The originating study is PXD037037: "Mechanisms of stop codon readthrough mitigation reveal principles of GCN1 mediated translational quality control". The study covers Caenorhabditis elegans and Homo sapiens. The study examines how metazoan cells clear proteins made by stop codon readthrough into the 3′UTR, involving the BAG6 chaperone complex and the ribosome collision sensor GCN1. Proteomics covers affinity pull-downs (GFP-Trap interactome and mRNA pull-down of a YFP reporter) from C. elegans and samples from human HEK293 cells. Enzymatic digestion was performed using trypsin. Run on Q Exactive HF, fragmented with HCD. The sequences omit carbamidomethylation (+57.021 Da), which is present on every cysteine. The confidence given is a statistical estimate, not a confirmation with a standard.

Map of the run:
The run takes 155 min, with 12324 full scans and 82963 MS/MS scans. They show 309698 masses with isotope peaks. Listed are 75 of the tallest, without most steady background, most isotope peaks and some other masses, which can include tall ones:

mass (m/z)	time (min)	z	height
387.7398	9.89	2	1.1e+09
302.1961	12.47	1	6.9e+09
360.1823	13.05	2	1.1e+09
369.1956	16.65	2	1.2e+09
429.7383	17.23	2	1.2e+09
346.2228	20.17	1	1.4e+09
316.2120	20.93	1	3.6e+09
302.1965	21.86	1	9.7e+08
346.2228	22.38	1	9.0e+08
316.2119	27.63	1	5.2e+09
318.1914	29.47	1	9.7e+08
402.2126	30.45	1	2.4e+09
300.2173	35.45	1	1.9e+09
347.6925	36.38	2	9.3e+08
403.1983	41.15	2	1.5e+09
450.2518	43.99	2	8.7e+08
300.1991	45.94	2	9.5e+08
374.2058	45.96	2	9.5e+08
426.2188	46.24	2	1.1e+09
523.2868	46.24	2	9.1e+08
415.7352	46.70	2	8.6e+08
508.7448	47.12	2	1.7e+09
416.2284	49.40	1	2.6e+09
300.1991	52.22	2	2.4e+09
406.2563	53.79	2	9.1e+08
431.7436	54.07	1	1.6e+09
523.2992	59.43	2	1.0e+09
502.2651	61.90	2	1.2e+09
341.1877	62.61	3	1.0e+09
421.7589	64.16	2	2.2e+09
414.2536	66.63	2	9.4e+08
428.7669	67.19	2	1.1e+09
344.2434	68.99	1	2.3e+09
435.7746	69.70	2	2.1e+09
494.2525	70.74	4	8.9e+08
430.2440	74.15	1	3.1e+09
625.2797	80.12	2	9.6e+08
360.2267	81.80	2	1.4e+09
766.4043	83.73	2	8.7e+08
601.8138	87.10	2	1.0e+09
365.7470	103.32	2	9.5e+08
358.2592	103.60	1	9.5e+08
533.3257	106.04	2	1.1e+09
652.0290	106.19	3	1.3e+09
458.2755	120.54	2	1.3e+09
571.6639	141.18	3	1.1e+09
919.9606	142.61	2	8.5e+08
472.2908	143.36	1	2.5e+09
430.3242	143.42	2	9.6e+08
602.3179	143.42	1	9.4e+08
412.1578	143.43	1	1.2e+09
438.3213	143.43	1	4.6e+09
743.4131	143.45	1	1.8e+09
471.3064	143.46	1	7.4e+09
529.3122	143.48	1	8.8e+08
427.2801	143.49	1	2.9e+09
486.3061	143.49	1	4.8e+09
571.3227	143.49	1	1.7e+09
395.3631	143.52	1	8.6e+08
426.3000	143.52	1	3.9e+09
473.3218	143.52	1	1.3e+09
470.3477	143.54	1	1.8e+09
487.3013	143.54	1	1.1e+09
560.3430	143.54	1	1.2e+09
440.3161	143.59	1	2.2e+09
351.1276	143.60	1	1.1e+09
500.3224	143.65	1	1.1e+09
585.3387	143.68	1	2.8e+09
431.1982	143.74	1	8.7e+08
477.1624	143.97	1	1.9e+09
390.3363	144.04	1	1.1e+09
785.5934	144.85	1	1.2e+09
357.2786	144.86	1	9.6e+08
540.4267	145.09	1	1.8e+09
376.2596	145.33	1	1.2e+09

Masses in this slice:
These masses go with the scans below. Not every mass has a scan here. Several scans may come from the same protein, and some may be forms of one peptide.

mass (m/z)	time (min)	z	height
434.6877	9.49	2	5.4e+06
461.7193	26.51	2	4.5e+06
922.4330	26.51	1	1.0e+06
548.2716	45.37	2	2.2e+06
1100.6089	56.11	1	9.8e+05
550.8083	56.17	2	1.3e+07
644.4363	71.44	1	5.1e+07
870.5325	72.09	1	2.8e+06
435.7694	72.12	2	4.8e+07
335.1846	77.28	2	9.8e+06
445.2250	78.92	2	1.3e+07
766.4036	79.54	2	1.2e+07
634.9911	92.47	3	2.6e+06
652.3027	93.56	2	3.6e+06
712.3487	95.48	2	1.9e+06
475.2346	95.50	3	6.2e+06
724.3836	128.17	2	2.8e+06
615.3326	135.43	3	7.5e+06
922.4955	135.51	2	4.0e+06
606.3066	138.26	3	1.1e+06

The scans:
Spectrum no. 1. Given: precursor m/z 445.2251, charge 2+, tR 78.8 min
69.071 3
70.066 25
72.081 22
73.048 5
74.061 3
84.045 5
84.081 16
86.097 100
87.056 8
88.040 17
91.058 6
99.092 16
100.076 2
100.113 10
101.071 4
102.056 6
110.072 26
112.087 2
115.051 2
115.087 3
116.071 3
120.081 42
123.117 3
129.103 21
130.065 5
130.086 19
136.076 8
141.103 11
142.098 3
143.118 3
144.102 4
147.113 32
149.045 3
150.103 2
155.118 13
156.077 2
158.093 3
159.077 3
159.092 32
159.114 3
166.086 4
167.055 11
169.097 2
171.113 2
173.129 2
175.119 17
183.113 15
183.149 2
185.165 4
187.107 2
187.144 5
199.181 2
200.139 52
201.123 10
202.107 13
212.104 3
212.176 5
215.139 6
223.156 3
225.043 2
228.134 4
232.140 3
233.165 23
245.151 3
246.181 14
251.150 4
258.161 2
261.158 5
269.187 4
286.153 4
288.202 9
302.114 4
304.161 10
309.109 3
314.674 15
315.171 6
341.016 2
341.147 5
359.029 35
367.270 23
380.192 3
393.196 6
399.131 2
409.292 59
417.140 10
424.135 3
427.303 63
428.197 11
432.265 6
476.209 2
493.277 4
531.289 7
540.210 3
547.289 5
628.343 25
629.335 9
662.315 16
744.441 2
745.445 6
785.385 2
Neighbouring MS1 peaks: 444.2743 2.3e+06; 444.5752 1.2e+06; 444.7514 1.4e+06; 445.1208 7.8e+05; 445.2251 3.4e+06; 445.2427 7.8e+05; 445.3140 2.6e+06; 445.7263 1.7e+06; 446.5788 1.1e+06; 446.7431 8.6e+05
Peak annotations: 147.113 -> y1 +K | 246.181 -> y2 +V | 432.265 -> y3 +W | 547.289 -> y4 +D | 662.315 -> y5 +D | 228.134 -> b2 +NI | 129.103 -> y1-H2O | 130.086 -> y1-NH3 | 87.056 -> a1 | 200.139 -> a2 | 315.171 -> a3 | 417.140 -> internal-DDW | 72.081 -> immonium V | 84.081 -> immonium K-NH3 | 86.097 -> immonium L/I | 88.040 -> immonium D | 159.092 -> immonium W
Best candidate: NIDDWVK [0.75]
Source protein: Aldehyde dehydrogenase (alh-4, A0A486WWU7), if the peptide is right

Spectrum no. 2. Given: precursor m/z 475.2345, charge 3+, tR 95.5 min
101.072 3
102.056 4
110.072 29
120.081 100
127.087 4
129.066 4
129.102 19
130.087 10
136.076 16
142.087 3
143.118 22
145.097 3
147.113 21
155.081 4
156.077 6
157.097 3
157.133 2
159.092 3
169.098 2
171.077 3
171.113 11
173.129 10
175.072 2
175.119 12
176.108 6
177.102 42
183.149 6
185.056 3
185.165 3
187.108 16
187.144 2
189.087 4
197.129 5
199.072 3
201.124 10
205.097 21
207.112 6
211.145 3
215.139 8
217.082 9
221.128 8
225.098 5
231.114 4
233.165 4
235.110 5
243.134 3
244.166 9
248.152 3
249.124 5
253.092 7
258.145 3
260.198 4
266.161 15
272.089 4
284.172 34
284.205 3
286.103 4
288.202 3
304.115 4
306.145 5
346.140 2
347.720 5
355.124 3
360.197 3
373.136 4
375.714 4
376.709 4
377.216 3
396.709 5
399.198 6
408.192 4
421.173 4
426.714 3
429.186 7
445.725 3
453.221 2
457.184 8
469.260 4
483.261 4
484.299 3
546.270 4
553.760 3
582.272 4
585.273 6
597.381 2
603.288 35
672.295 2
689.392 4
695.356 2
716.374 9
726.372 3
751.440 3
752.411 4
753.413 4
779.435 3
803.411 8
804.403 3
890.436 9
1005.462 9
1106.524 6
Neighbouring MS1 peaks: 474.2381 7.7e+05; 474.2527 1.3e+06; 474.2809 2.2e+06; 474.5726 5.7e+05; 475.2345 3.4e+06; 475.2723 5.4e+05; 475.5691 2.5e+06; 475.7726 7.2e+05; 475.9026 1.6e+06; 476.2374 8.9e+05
Peak annotations: 147.113 -> y1 +K | 284.172 -> y2 +H | 399.198 -> y3 +D | 546.270 -> y4 +F | 603.288 -> y5 +G | 716.374 -> y6 +I | 803.411 -> y7 +S | 890.436 -> y8 +S | 445.725 -> y8²⁺ | 1005.462 -> y9 +D | 1106.524 -> y10 +T | 553.760 -> y10²⁺ | 171.113 -> b2 +IG | 129.102 -> y1-H2O | 130.087 -> y1-NH3 | 266.161 -> y2-H2O | 585.273 -> y5-H2O | 143.118 -> a2 | 173.129 -> internal-SI-CO | 175.072 -> internal-SS | 177.102 -> internal-GF-CO | 189.087 -> internal-TD-CO | 199.072 -> internal-TD-H2O | 201.124 -> internal-SI | 205.097 -> internal-GF | 217.082 -> internal-TD | 221.128 -> internal-FT-CO | 225.098 -> internal-DH-CO | 231.114 -> internal-FT-H2O | 249.124 -> internal-FT | 253.092 -> internal-DH | 258.145 -> internal-SIG | 286.103 -> internal-TDS-H2O | 304.115 -> internal-TDS | 306.145 -> internal-GFT | 421.173 -> internal-GFTD | 457.184 -> internal-GFDH | 110.072 -> immonium H | 120.081 -> immonium F
Best candidate: IGFTDSSIGFDHK [0.99]
Source protein: Probable S-adenosylmethionine synthase 1 (sams-1, O17680)

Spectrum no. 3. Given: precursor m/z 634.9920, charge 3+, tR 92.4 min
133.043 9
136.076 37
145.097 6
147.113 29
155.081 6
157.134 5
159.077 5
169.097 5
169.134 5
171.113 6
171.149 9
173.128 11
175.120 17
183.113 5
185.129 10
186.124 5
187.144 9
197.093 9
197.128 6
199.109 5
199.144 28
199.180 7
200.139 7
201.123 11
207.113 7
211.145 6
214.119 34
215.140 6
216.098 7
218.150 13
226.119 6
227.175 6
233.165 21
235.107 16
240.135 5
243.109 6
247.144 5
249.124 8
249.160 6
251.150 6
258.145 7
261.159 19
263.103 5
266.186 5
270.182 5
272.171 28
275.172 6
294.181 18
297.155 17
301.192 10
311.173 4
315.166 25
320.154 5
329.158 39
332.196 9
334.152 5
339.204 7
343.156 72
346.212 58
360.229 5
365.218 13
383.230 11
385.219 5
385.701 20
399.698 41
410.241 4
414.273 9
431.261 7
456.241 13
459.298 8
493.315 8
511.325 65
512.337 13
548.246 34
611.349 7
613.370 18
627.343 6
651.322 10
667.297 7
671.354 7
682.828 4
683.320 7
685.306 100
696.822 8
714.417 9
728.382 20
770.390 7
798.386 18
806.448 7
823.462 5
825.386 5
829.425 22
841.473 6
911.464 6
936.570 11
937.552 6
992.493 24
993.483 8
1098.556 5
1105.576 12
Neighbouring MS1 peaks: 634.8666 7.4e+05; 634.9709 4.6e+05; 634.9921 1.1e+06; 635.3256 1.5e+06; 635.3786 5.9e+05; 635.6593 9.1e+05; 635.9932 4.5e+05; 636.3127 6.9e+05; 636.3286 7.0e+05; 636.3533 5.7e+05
Peak annotations: 147.113 -> y1 +K | 218.150 -> y2 +A | 414.273 -> y4 +PV | 511.325 -> y5 +P | 671.354 -> y6 +C | 728.382 -> y7 +G | 829.425 -> y8 +T | 992.493 -> y9 +Y | 1105.576 -> y10 +L | 548.246 -> b4 | 685.306 -> b5 +H | 343.156 -> b5²⁺ | 798.386 -> b6 +I | 399.698 -> b6²⁺ | 456.241 -> b7²⁺ +L | 696.822 -> b11²⁺ | 200.139 -> y2-H2O | 201.123 -> y2-NH3 | 667.297 -> b5-H2O | 334.152 -> b5-H2O²⁺ | 770.390 -> a6 | 159.077 -> internal-TG | 169.134 -> internal-PV-CO | 171.113 -> internal-VA | 197.128 -> internal-PV | 199.180 -> internal-IL-CO | 227.175 -> internal-IL | 235.107 -> internal-FD-CO | 251.150 -> internal-HI | 263.103 -> internal-FD | 294.181 -> internal-PPV | 365.218 -> internal-PPVA | 133.043 -> immonium C(cam) | 136.076 -> immonium Y
Best candidate: ERFDHILYTGCPPVAK [0.75] or ERFDHIIYTGCPPVAK [0.20]
Source protein: Aldehyde dehydrogenase (alh-4, A0A486WWU7)

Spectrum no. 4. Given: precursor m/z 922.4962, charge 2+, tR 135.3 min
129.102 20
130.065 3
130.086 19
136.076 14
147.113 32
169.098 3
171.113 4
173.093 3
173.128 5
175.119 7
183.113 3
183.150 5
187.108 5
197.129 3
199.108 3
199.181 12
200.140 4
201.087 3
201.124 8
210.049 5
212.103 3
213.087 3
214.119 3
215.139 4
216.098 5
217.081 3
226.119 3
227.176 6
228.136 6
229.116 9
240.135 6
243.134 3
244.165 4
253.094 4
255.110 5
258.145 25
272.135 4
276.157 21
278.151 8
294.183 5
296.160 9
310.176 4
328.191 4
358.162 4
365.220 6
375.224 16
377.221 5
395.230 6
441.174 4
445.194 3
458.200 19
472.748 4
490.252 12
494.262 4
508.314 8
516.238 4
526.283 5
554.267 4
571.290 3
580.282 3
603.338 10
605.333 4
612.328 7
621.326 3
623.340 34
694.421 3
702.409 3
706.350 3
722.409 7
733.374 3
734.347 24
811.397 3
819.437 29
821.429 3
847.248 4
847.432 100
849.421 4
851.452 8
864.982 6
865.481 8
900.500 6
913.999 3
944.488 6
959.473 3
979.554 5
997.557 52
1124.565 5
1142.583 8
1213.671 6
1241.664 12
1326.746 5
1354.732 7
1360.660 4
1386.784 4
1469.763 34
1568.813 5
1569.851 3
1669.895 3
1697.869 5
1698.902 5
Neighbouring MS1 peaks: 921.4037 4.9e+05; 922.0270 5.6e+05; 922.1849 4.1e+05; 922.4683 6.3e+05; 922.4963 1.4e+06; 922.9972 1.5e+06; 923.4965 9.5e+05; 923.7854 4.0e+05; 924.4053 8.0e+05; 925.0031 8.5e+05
Peak annotations: 147.113 -> y1 +K | 276.157 -> y2 +E | 375.224 -> y3 +V | 490.252 -> y4 +D | 603.338 -> y5 +L | 702.409 -> y6 +V | 900.500 -> y8 +PT | 997.557 -> y9 +P | 1386.784 -> y12 +LYI | 864.982 -> y15²⁺ +RAD | 272.135 -> b2 +DR | 458.200 -> b4 +AD | 571.290 -> b5 +L | 734.347 -> b6 +Y | 847.432 -> b7 +I | 944.488 -> b8 +P | 472.748 -> b8²⁺ | 1142.583 -> b10 +PT | 1241.664 -> b11 +V | 621.326 -> b11²⁺ | 1354.732 -> b12 +L | 1469.763 -> b13 +D | 1568.813 -> b14 +V | 1697.869 -> b15 +E | 129.102 -> y1-H2O | 130.086 -> y1-NH3 | 258.145 -> y2-H2O | 979.554 -> y9-H2O | 255.110 -> b2-NH3 | 441.174 -> b4-NH3 | 554.267 -> b5-NH3 | 1124.565 -> b10-H2O | 612.328 -> b11-H2O²⁺ | 706.350 -> a6 | 819.437 -> a7 | 1326.746 -> a12 | 913.999 -> p-NH3²⁺ | 171.113 -> internal-PT-CO | 173.128 -> internal-TV-CO | 183.113 -> internal-TV-H2O | 199.108 -> internal-PT | 201.124 -> internal-TV | 229.116 -> internal-DL | 278.151 -> internal-PPT-H2O | 296.160 -> internal-PPT | 395.230 -> internal-PPTV | 508.314 -> internal-PPTVL | 623.340 -> internal-PPTVLD | 136.076 -> immonium Y | 865.481 -> y15²⁺+i
Best candidate: DRADLYIPPTVLDVEK [0.99]
Source protein: Aldehyde dehydrogenase (alh-4, A0A486WWU7)

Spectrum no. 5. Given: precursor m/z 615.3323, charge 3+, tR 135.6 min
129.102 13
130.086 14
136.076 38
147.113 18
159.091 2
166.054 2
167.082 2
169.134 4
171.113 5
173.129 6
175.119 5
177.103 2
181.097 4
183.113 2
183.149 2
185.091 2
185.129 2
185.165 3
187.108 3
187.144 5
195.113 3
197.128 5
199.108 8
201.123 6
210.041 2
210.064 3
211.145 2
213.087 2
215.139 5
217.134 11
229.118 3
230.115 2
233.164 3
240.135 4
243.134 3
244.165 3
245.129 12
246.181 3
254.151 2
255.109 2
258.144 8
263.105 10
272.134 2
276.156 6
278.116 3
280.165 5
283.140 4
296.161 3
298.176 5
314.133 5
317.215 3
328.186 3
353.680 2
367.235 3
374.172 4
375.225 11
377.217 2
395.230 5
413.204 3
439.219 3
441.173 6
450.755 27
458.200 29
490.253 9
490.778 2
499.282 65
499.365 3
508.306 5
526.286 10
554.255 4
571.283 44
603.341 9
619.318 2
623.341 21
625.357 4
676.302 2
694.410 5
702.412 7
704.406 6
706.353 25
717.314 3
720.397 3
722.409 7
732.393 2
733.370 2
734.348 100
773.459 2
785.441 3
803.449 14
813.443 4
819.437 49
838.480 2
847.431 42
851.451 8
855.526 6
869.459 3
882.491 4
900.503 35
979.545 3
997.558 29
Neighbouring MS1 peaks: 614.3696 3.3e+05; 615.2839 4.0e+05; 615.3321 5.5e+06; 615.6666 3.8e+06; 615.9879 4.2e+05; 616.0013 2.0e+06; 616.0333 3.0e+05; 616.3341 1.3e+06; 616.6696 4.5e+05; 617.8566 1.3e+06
The same neutral mass as scan 4, at another charge and at about the same time. Shared peaks include that scan's y1, y2, y3, y4, y5, y6, y8 and y9.
Peak annotations: 147.113 -> y1 +K | 276.156 -> y2 +E | 375.225 -> y3 +V | 490.253 -> y4 +D | 603.341 -> y5 +L | 702.412 -> y6 +V | 803.449 -> y7 +T | 900.503 -> y8 +P | 450.755 -> y8²⁺ | 997.558 -> y9 +P | 499.282 -> y9²⁺ | 272.134 -> b2 +DR | 458.200 -> b4 +AD | 571.283 -> b5 +L | 734.348 -> b6 +Y | 847.431 -> b7 +I | 129.102 -> y1-H2O | 130.086 -> y1-NH3 | 258.144 -> y2-H2O | 785.441 -> y7-H2O | 882.491 -> y8-H2O | 979.545 -> y9-H2O | 255.109 -> b2-NH3 | 441.173 -> b4-NH3 | 554.255 -> b5-NH3 | 717.314 -> b6-NH3 | 706.353 -> a6 | 819.437 -> a7 | 171.113 -> internal-PT-CO | 173.129 -> internal-TV-CO | 181.097 -> internal-PT-H2O | 183.113 -> internal-TV-H2O | 183.149 -> internal-IP-CO | 195.113 -> internal-PP | 199.108 -> internal-PT | 201.123 -> internal-TV | 211.145 -> internal-IP | 229.118 -> internal-DL | 280.165 -> internal-PTV-H2O | 296.161 -> internal-PPT | 298.176 -> internal-PTV | 328.186 -> internal-VLD | 395.230 -> internal-PPTV | 526.286 -> internal-PTVLD | 623.341 -> internal-PPTVLD | 625.357 -> internal-PTVLDV | 136.076 -> immonium Y
Best candidate: DRADLYIPPTVLDVEK [0.99]
Source protein: Aldehyde dehydrogenase (alh-4, A0A486WWU7)

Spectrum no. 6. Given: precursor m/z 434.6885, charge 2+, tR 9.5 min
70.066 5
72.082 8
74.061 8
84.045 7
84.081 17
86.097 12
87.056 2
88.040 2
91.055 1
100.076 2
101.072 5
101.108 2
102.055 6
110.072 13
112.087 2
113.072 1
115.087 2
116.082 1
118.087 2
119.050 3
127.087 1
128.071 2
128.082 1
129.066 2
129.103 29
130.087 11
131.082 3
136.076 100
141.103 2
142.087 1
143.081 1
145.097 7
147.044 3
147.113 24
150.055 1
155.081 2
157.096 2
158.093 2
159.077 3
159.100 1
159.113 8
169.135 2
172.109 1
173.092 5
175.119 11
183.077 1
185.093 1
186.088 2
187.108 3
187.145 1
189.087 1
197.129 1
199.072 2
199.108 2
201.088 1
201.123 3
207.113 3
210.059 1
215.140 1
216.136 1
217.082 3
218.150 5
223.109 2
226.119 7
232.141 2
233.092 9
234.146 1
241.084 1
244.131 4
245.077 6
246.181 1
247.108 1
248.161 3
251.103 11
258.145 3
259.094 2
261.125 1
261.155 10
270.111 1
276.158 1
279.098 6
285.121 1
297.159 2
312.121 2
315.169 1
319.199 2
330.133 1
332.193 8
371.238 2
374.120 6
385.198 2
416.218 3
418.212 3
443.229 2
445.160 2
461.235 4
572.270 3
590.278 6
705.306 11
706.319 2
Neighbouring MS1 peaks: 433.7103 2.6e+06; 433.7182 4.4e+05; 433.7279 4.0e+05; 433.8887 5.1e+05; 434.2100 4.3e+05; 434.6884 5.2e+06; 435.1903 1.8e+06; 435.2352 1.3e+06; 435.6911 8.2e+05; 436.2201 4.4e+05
Peak annotations: 147.113 -> y1 +K | 261.155 -> y2 +N | 332.193 -> y3 +A | 461.235 -> y4 +E | 590.278 -> y5 +E | 705.306 -> y6 +D | 279.098 -> b2 +YD | 129.103 -> y1-H2O | 130.087 -> y1-NH3 | 244.131 -> y2-NH3 | 315.169 -> y3-NH3 | 443.229 -> y4-H2O | 572.270 -> y5-H2O | 251.103 -> a2 | 158.093 -> internal-AN-CO | 173.092 -> internal-EA-CO | 183.077 -> internal-EA-H2O | 186.088 -> internal-AN | 201.088 -> internal-EA | 217.082 -> internal-DE-CO | 241.084 -> internal-EE-H2O | 245.077 -> internal-DE | 259.094 -> internal-EE | 312.121 -> internal-EEA-H2O | 330.133 -> internal-EEA | 374.120 -> internal-DEE | 445.160 -> internal-DEEA | 84.045 -> immonium E-H2O | 84.081 -> immonium K-NH3 | 87.056 -> immonium N | 88.040 -> immonium D | 101.108 -> immonium K | 102.055 -> immonium E | 136.076 -> immonium Y
Best candidate: YDEEANK [0.99]
Source protein: Glutamate dehydrogenase (gdh-1, Q23621)

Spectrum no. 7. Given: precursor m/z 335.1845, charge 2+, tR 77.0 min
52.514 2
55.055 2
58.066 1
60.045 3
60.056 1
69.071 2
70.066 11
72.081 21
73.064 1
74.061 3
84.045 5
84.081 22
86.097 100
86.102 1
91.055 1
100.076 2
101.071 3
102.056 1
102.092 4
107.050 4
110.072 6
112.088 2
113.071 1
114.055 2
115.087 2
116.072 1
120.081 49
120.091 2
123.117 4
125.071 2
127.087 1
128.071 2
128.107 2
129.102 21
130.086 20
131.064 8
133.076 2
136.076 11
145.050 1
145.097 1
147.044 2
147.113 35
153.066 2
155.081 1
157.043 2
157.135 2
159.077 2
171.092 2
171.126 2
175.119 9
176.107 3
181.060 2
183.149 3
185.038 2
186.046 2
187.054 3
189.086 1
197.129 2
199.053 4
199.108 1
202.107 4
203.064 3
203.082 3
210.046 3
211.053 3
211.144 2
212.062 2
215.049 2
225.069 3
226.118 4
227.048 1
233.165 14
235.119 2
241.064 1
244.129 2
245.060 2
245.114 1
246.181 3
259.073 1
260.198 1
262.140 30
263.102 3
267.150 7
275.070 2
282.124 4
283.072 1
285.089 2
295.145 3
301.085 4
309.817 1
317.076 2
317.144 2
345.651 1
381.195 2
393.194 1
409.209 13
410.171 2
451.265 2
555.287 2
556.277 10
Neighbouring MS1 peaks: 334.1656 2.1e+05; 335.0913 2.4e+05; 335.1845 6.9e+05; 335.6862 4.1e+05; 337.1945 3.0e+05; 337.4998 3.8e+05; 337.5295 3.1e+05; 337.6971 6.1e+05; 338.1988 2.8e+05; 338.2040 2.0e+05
Peak annotations: no assignments
Best candidate: no reliable match

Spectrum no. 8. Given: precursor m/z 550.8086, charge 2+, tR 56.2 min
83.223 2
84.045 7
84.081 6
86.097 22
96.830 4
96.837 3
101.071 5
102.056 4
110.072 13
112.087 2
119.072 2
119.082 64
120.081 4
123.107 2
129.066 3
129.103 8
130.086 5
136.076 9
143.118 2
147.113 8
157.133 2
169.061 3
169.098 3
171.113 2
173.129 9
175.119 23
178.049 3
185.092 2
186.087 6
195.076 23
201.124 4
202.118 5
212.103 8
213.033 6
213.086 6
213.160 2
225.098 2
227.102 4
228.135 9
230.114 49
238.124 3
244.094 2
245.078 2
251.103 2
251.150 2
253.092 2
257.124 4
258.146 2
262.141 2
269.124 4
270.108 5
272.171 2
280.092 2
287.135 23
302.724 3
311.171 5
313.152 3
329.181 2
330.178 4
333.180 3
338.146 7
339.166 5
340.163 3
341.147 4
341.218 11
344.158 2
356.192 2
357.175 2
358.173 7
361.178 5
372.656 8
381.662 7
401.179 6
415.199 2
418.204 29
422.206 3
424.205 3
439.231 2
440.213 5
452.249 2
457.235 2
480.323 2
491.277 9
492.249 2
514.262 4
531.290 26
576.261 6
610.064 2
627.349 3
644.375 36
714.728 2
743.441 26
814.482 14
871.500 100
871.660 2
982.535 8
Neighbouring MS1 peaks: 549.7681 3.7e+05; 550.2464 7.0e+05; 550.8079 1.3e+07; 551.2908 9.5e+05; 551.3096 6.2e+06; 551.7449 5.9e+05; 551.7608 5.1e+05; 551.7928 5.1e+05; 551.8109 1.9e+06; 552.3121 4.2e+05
Peak annotations: 175.119 -> y1 +R | 418.204 -> y4 +GGE | 531.290 -> y5 +I | 644.375 -> y6 +L | 743.441 -> y7 +V | 814.482 -> y8 +A | 871.500 -> y9 +G | 230.114 -> b2 +TQ | 287.135 -> b3 +G | 358.173 -> b4 +A | 344.158 -> y3-NH3 | 401.179 -> y4-NH3 | 514.262 -> y5-NH3 | 627.349 -> y6-NH3 | 982.535 -> y10-NH3 | 491.277 -> y10-H2O²⁺ | 212.103 -> b2-H2O | 213.086 -> b2-NH3 | 269.124 -> b3-H2O | 270.108 -> b3-NH3 | 340.163 -> b4-H2O | 341.147 -> b4-NH3 | 439.231 -> b5-H2O | 440.213 -> b5-NH3 | 202.118 -> a2 | 330.178 -> a4 | 129.066 -> internal-GA | 143.118 -> internal-AV-CO | 171.113 -> internal-AV | 186.087 -> internal-QG | 213.160 -> internal-VL | 228.135 -> internal-GAV | 244.094 -> internal-GGE | 257.124 -> internal-QGA | 341.218 -> internal-GAVL | 356.192 -> internal-QGAV | 357.175 -> internal-IGGE | 84.045 -> immonium E-H2O | 86.097 -> immonium L/I | 101.071 -> immonium Q | 102.056 -> immonium E | 112.087 -> immonium R-NH3
Best candidate: TQGAVLIGGER [0.99]
Source protein: Aldehyde dehydrogenase (alh-4, A0A486WWU7)

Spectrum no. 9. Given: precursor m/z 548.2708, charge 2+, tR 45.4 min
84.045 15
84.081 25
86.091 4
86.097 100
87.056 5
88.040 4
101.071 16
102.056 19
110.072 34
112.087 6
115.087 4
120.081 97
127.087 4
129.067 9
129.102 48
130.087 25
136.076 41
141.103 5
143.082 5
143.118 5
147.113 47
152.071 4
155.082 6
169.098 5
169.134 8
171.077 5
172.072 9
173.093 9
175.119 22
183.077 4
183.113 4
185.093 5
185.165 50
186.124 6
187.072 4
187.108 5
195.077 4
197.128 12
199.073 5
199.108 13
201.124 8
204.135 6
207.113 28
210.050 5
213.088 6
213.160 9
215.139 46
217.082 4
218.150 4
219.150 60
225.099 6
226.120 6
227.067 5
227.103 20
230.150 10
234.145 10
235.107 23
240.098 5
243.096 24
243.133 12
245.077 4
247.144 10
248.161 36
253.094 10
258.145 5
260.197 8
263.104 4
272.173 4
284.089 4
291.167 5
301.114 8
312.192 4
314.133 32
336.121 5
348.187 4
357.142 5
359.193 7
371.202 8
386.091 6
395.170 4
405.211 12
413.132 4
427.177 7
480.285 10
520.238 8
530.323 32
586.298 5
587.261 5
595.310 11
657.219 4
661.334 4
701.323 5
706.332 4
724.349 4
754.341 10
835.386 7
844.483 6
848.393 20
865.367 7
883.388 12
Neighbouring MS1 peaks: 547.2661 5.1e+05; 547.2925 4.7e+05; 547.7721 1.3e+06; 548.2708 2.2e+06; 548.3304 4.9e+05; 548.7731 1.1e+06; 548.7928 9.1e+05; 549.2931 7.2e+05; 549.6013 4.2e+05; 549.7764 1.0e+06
Peak annotations: 147.113 -> y1 +K | 234.145 -> y2 +S | 371.202 -> y3 +H | 586.298 -> y5 +NT | 701.323 -> y6 +D | 848.393 -> y7 +F | 247.144 -> b2 +FV | 129.102 -> y1-H2O | 130.087 -> y1-NH3 | 219.150 -> a2 | 84.081 -> immonium K-NH3 | 87.056 -> immonium N | 88.040 -> immonium D | 110.072 -> immonium H | 120.081 -> immonium F
Best candidate: FVFDNTHSK selected as M+1 [0.80]
Source protein: CRAL-TRIO domain-containing protein (ctg-2, Q22467), if the peptide is right

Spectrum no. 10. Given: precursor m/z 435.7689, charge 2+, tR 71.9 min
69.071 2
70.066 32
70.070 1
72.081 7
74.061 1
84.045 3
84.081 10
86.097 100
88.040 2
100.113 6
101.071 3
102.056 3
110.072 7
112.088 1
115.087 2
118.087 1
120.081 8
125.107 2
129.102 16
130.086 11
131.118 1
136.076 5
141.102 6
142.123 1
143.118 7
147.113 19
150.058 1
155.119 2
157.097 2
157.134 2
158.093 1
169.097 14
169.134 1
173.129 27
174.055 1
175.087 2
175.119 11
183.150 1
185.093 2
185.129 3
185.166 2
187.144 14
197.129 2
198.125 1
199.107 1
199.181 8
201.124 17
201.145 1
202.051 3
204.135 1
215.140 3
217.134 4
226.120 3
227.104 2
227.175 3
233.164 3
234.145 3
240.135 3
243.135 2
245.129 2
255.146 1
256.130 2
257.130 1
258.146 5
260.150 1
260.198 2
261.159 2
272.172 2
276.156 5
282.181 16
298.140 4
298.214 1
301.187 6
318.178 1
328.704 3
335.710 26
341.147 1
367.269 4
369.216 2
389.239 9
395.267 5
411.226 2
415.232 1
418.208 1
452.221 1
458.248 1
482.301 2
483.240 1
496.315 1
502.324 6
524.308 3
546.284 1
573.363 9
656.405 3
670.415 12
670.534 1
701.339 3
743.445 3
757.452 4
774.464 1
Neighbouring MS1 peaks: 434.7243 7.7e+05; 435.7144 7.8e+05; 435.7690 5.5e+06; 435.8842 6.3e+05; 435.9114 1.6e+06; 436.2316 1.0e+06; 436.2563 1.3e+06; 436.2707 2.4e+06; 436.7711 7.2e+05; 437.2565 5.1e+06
Peak annotations: 147.113 -> y1 +K | 276.156 -> y2 +E | 389.239 -> y3 +L | 502.324 -> y4 +L | 573.363 -> y5 +A | 670.415 -> y6 +P | 335.710 -> y6²⁺ | 757.452 -> y7 +S | 201.124 -> b2 +IS | 369.216 -> b4 +PA | 482.301 -> b5 +L | 129.102 -> y1-H2O | 130.086 -> y1-NH3 | 258.146 -> y2-H2O | 173.129 -> a2 | 141.102 -> internal-PA-CO | 157.097 -> internal-SP-CO | 157.134 -> internal-AL-CO | 169.097 -> internal-PA | 185.093 -> internal-SP | 185.129 -> internal-AL | 199.181 -> internal-LL-CO | 215.140 -> internal-LE-CO | 227.175 -> internal-LL | 243.135 -> internal-LE | 256.130 -> internal-SPA | 282.181 -> internal-PAL | 298.214 -> internal-ALL | 395.267 -> internal-PALL | 524.308 -> internal-PALLE | 70.066 -> immonium P | 84.045 -> immonium E-H2O | 84.081 -> immonium K-NH3 | 86.097 -> immonium L/I | 102.056 -> immonium E
Best candidate: ISPALLEK [0.99]
Source protein: Probable S-adenosylmethionine synthase 1 (sams-1, O17680)

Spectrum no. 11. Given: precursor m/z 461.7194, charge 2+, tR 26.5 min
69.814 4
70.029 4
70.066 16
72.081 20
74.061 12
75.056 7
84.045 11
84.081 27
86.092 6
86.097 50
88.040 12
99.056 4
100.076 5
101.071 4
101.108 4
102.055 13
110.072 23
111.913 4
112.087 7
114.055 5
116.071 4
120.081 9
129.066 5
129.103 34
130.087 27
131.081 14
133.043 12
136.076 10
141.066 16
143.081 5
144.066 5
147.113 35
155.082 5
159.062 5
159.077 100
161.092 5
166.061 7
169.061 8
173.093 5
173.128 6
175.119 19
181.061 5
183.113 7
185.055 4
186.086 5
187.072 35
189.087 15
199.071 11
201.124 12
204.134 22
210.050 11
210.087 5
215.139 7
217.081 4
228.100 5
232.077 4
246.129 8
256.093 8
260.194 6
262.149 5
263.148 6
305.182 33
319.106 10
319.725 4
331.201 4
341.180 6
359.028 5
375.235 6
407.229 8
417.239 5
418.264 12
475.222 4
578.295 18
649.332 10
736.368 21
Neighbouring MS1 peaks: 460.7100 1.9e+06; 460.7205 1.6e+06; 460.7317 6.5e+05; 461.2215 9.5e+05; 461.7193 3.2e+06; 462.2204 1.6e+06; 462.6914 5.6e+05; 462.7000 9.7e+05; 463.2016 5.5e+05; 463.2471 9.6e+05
Peak annotations: 147.113 -> y1 +K | 204.134 -> y2 +G | 305.182 -> y3 +T | 418.264 -> y4 +I | 578.295 -> y5 +C | 649.332 -> y6 +A | 736.368 -> y7 +S | 187.072 -> b2 +DA | 129.103 -> y1-H2O | 130.087 -> y1-NH3 | 201.124 -> y4-NH3²⁺ | 169.061 -> b2-H2O | 256.093 -> b3-H2O | 88.040 -> a1 | 159.077 -> a2 | 215.139 -> internal-IT | 232.077 -> internal-AC | 319.106 -> internal-SAC | 74.061 -> immonium T | 84.081 -> immonium K-NH3 | 86.097 -> immonium L/I | 101.108 -> immonium K | 133.043 -> immonium C(cam)
Best candidate: DASACITGK [0.99]
Source protein: Glutamate dehydrogenase (gdh-1, Q23621)

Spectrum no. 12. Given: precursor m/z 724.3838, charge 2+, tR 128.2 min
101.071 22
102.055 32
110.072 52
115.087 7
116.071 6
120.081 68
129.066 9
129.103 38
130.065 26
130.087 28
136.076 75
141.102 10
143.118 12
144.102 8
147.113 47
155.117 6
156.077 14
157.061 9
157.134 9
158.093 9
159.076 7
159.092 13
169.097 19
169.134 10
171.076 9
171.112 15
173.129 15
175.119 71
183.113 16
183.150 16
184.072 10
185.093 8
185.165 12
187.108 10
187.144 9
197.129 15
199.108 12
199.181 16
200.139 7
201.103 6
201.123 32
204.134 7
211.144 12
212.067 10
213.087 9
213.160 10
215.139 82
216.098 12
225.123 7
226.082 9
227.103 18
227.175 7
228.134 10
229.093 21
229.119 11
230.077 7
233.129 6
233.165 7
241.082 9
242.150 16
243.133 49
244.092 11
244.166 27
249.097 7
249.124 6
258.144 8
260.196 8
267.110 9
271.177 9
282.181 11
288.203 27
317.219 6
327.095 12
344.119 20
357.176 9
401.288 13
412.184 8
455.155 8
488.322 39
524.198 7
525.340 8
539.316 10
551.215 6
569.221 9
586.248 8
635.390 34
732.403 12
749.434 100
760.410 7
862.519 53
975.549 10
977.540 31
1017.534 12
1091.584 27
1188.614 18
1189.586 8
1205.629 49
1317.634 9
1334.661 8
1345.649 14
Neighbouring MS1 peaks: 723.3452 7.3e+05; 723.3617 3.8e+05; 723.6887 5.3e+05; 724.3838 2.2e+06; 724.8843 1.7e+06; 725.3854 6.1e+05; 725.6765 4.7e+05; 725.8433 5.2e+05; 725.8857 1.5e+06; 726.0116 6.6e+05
Peak annotations: 175.119 -> y1 +R | 288.203 -> y2 +L | 401.288 -> y3 +I | 488.322 -> y4 +S | 635.390 -> y5 +F | 749.434 -> y6 +N | 862.519 -> y7 +I | 977.540 -> y8 +D | 1091.584 -> y9 +N | 1205.629 -> y10 +N | 1334.661 -> y11 +E | 243.133 -> b2 +LE | 357.176 -> b3 +N | 586.248 -> b5 +ND | 158.093 -> y1-NH3 | 271.177 -> y2-NH3 | 732.403 -> y6-NH3 | 1188.614 -> y10-NH3 | 1317.634 -> y11-NH3 | 225.123 -> b2-H2O | 569.221 -> b5-NH3 | 215.139 -> a2 | 173.129 -> internal-SI-CO | 183.113 -> internal-SI-H2O | 199.181 -> internal-IL-CO | 200.139 -> internal-IN-CO | 201.123 -> internal-SI | 216.098 -> internal-EN-CO | 226.082 -> internal-EN-H2O | 227.175 -> internal-IL | 228.134 -> internal-IN | 229.093 -> internal-NN | 229.119 -> internal-DI | 230.077 -> internal-ND | 244.092 -> internal-EN | 344.119 -> internal-NND | 102.055 -> immonium E | 120.081 -> immonium F
Best candidate: LENNDINFSILR [0.99]
Source protein: CRAL-TRIO domain-containing protein (ctg-2, Q22467)

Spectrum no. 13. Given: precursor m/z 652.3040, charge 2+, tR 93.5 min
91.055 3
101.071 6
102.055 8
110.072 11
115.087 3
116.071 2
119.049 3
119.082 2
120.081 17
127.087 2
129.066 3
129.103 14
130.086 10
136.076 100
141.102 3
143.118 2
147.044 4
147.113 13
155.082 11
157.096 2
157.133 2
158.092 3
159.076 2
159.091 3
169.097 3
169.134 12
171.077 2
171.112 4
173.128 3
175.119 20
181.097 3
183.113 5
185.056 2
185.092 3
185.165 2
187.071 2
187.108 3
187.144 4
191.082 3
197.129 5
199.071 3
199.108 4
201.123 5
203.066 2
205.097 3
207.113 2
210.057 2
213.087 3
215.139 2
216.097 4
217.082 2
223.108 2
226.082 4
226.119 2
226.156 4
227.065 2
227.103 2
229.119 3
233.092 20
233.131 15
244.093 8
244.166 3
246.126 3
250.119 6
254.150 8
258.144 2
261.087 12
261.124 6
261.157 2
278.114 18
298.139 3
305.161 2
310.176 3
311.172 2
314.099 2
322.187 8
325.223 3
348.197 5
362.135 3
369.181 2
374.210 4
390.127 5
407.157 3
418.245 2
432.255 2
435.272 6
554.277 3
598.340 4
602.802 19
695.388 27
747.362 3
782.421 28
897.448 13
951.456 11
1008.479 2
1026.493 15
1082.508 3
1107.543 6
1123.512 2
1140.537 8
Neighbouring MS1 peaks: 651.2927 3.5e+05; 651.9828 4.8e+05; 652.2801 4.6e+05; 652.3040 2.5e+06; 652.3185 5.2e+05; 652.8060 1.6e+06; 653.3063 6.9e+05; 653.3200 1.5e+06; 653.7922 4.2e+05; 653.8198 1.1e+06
Peak annotations: 175.119 -> y1 +R | 322.187 -> y2 +F | 435.272 -> y3 +L | 598.340 -> y4 +Y | 695.388 -> y5 +P | 348.197 -> y5²⁺ | 782.421 -> y6 +S | 897.448 -> y7 +D | 1026.493 -> y8 +E | 1140.537 -> y9 +N | 278.114 -> b2 +YN | 407.157 -> b3 +E | 158.092 -> y1-NH3 | 305.161 -> y2-NH3 | 418.245 -> y3-NH3 | 1008.479 -> y8-H2O | 1123.512 -> y9-NH3 | 261.087 -> b2-NH3 | 390.127 -> b3-NH3 | 250.119 -> a2 | 157.096 -> internal-SP-CO | 185.056 -> internal-DS-H2O | 185.092 -> internal-SP | 203.066 -> internal-DS | 216.097 -> internal-NE-CO | 226.082 -> internal-NE-H2O | 233.131 -> internal-PY-CO | 244.093 -> internal-NE | 261.124 -> internal-PY | 374.210 -> internal-PYL | 102.055 -> immonium E | 120.081 -> immonium F | 136.076 -> immonium Y
Best candidate: YNEDSPYLFR [0.99]
Source protein: ABC transporter domain-containing protein (abcf-3, Q20306)

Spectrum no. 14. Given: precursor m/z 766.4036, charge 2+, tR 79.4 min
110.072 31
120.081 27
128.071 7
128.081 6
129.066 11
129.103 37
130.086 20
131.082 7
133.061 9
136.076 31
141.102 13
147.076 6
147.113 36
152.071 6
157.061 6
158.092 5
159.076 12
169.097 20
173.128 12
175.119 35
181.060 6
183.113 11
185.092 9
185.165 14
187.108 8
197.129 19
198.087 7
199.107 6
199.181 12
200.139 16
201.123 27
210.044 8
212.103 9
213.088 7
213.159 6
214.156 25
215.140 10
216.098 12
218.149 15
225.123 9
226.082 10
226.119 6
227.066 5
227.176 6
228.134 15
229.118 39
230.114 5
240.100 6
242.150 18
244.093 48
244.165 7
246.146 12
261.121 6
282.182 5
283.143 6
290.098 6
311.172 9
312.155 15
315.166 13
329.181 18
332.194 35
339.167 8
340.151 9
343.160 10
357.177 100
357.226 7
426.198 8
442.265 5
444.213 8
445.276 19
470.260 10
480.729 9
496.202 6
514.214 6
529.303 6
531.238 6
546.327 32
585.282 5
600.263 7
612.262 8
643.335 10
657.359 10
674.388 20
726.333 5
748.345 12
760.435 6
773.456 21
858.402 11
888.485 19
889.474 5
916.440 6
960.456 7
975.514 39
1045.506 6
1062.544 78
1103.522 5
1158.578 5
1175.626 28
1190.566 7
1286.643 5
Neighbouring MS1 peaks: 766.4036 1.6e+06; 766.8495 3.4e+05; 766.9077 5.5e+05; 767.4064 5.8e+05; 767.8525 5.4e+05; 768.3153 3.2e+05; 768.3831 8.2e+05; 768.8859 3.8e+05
Peak annotations: no assignments
Best candidate: unknown

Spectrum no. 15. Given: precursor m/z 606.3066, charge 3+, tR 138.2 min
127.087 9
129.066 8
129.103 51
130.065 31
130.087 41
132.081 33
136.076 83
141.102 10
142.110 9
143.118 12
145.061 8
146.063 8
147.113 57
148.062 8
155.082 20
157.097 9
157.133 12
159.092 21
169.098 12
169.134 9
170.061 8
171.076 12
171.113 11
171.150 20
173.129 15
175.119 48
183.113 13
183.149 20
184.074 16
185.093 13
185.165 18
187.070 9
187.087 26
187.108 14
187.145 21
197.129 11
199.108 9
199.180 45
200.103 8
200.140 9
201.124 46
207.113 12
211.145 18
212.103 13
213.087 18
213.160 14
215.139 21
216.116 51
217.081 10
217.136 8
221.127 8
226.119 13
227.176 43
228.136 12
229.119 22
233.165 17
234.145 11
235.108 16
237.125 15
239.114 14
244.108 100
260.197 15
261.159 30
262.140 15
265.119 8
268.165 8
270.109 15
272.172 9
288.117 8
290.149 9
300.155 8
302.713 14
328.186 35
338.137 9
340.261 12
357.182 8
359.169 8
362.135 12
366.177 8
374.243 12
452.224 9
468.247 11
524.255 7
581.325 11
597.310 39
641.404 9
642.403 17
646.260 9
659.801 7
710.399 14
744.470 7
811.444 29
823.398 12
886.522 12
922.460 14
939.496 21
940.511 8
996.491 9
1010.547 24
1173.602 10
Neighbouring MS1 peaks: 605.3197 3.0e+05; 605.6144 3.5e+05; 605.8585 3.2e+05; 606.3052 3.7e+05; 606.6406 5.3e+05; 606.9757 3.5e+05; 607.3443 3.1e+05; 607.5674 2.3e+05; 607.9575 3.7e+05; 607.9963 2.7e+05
Peak annotations: 175.119 -> y1 +R | 290.149 -> y2 +D | 597.310 -> y5 +GHL | 710.399 -> y6 +I | 811.444 -> y7 +T | 939.496 -> y8 +Q | 1010.547 -> y9 +A | 1173.602 -> y10 +Y | 244.108 -> b2 +GW | 262.140 -> y4-NH3²⁺ | 216.116 -> a2 | 270.109 -> internal-ADT-H2O | 288.117 -> internal-ADT | 300.155 -> internal-IAD | 366.177 -> internal-HLD | 136.076 -> immonium Y | 159.092 -> immonium W
Best candidate: GWIADTYAQTIGHLDR [0.99]
Source protein: Glutamate dehydrogenase (gdh-1, Q23621)

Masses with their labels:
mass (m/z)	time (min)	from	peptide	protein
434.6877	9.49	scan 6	YDEEANK	gdh-1
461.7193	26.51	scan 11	DASACITGK	gdh-1
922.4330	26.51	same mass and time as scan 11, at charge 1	DASACITGK	gdh-1
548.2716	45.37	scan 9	FVFDNTHSK selected as M+1 (uncertain)	ctg-2, if the peptide is right
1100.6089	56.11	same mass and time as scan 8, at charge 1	TQGAVLIGGER	alh-4
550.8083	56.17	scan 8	TQGAVLIGGER	alh-4
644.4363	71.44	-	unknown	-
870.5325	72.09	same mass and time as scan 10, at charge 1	ISPALLEK	sams-1
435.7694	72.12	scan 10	ISPALLEK	sams-1
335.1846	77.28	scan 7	unknown	-
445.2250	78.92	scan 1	NIDDWVK (uncertain)	alh-4, if the peptide is right
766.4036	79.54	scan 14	unknown	-
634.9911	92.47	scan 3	ERFDHILYTGCPPVAK (I or L uncertain)	alh-4
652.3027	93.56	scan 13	YNEDSPYLFR	abcf-3
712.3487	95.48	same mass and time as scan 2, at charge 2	IGFTDSSIGFDHK	sams-1
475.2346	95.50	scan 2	IGFTDSSIGFDHK	sams-1
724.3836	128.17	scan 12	LENNDINFSILR	ctg-2
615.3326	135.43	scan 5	DRADLYIPPTVLDVEK	alh-4
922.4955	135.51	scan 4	DRADLYIPPTVLDVEK	alh-4
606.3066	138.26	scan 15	GWIADTYAQTIGHLDR	gdh-1

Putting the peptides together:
- Scans 2 and 10: 2 peptides of Probable S-adenosylmethionine synthase 1 (sams-1, O17680). These scans cover residues 77-89 and 382-389 of its 403 residues.
- Scans 3, 4, 5 and 8: 3 peptides of Aldehyde dehydrogenase (alh-4, A0A486WWU7). These scans cover residues 178-193 and 300-326 of its 495 residues. Scan 1 may belong here too.
- Scans 6, 11 and 15: 3 peptides of Glutamate dehydrogenase (gdh-1, Q23621). These scans cover residues 212-236 and 439-445 of its 536 residues.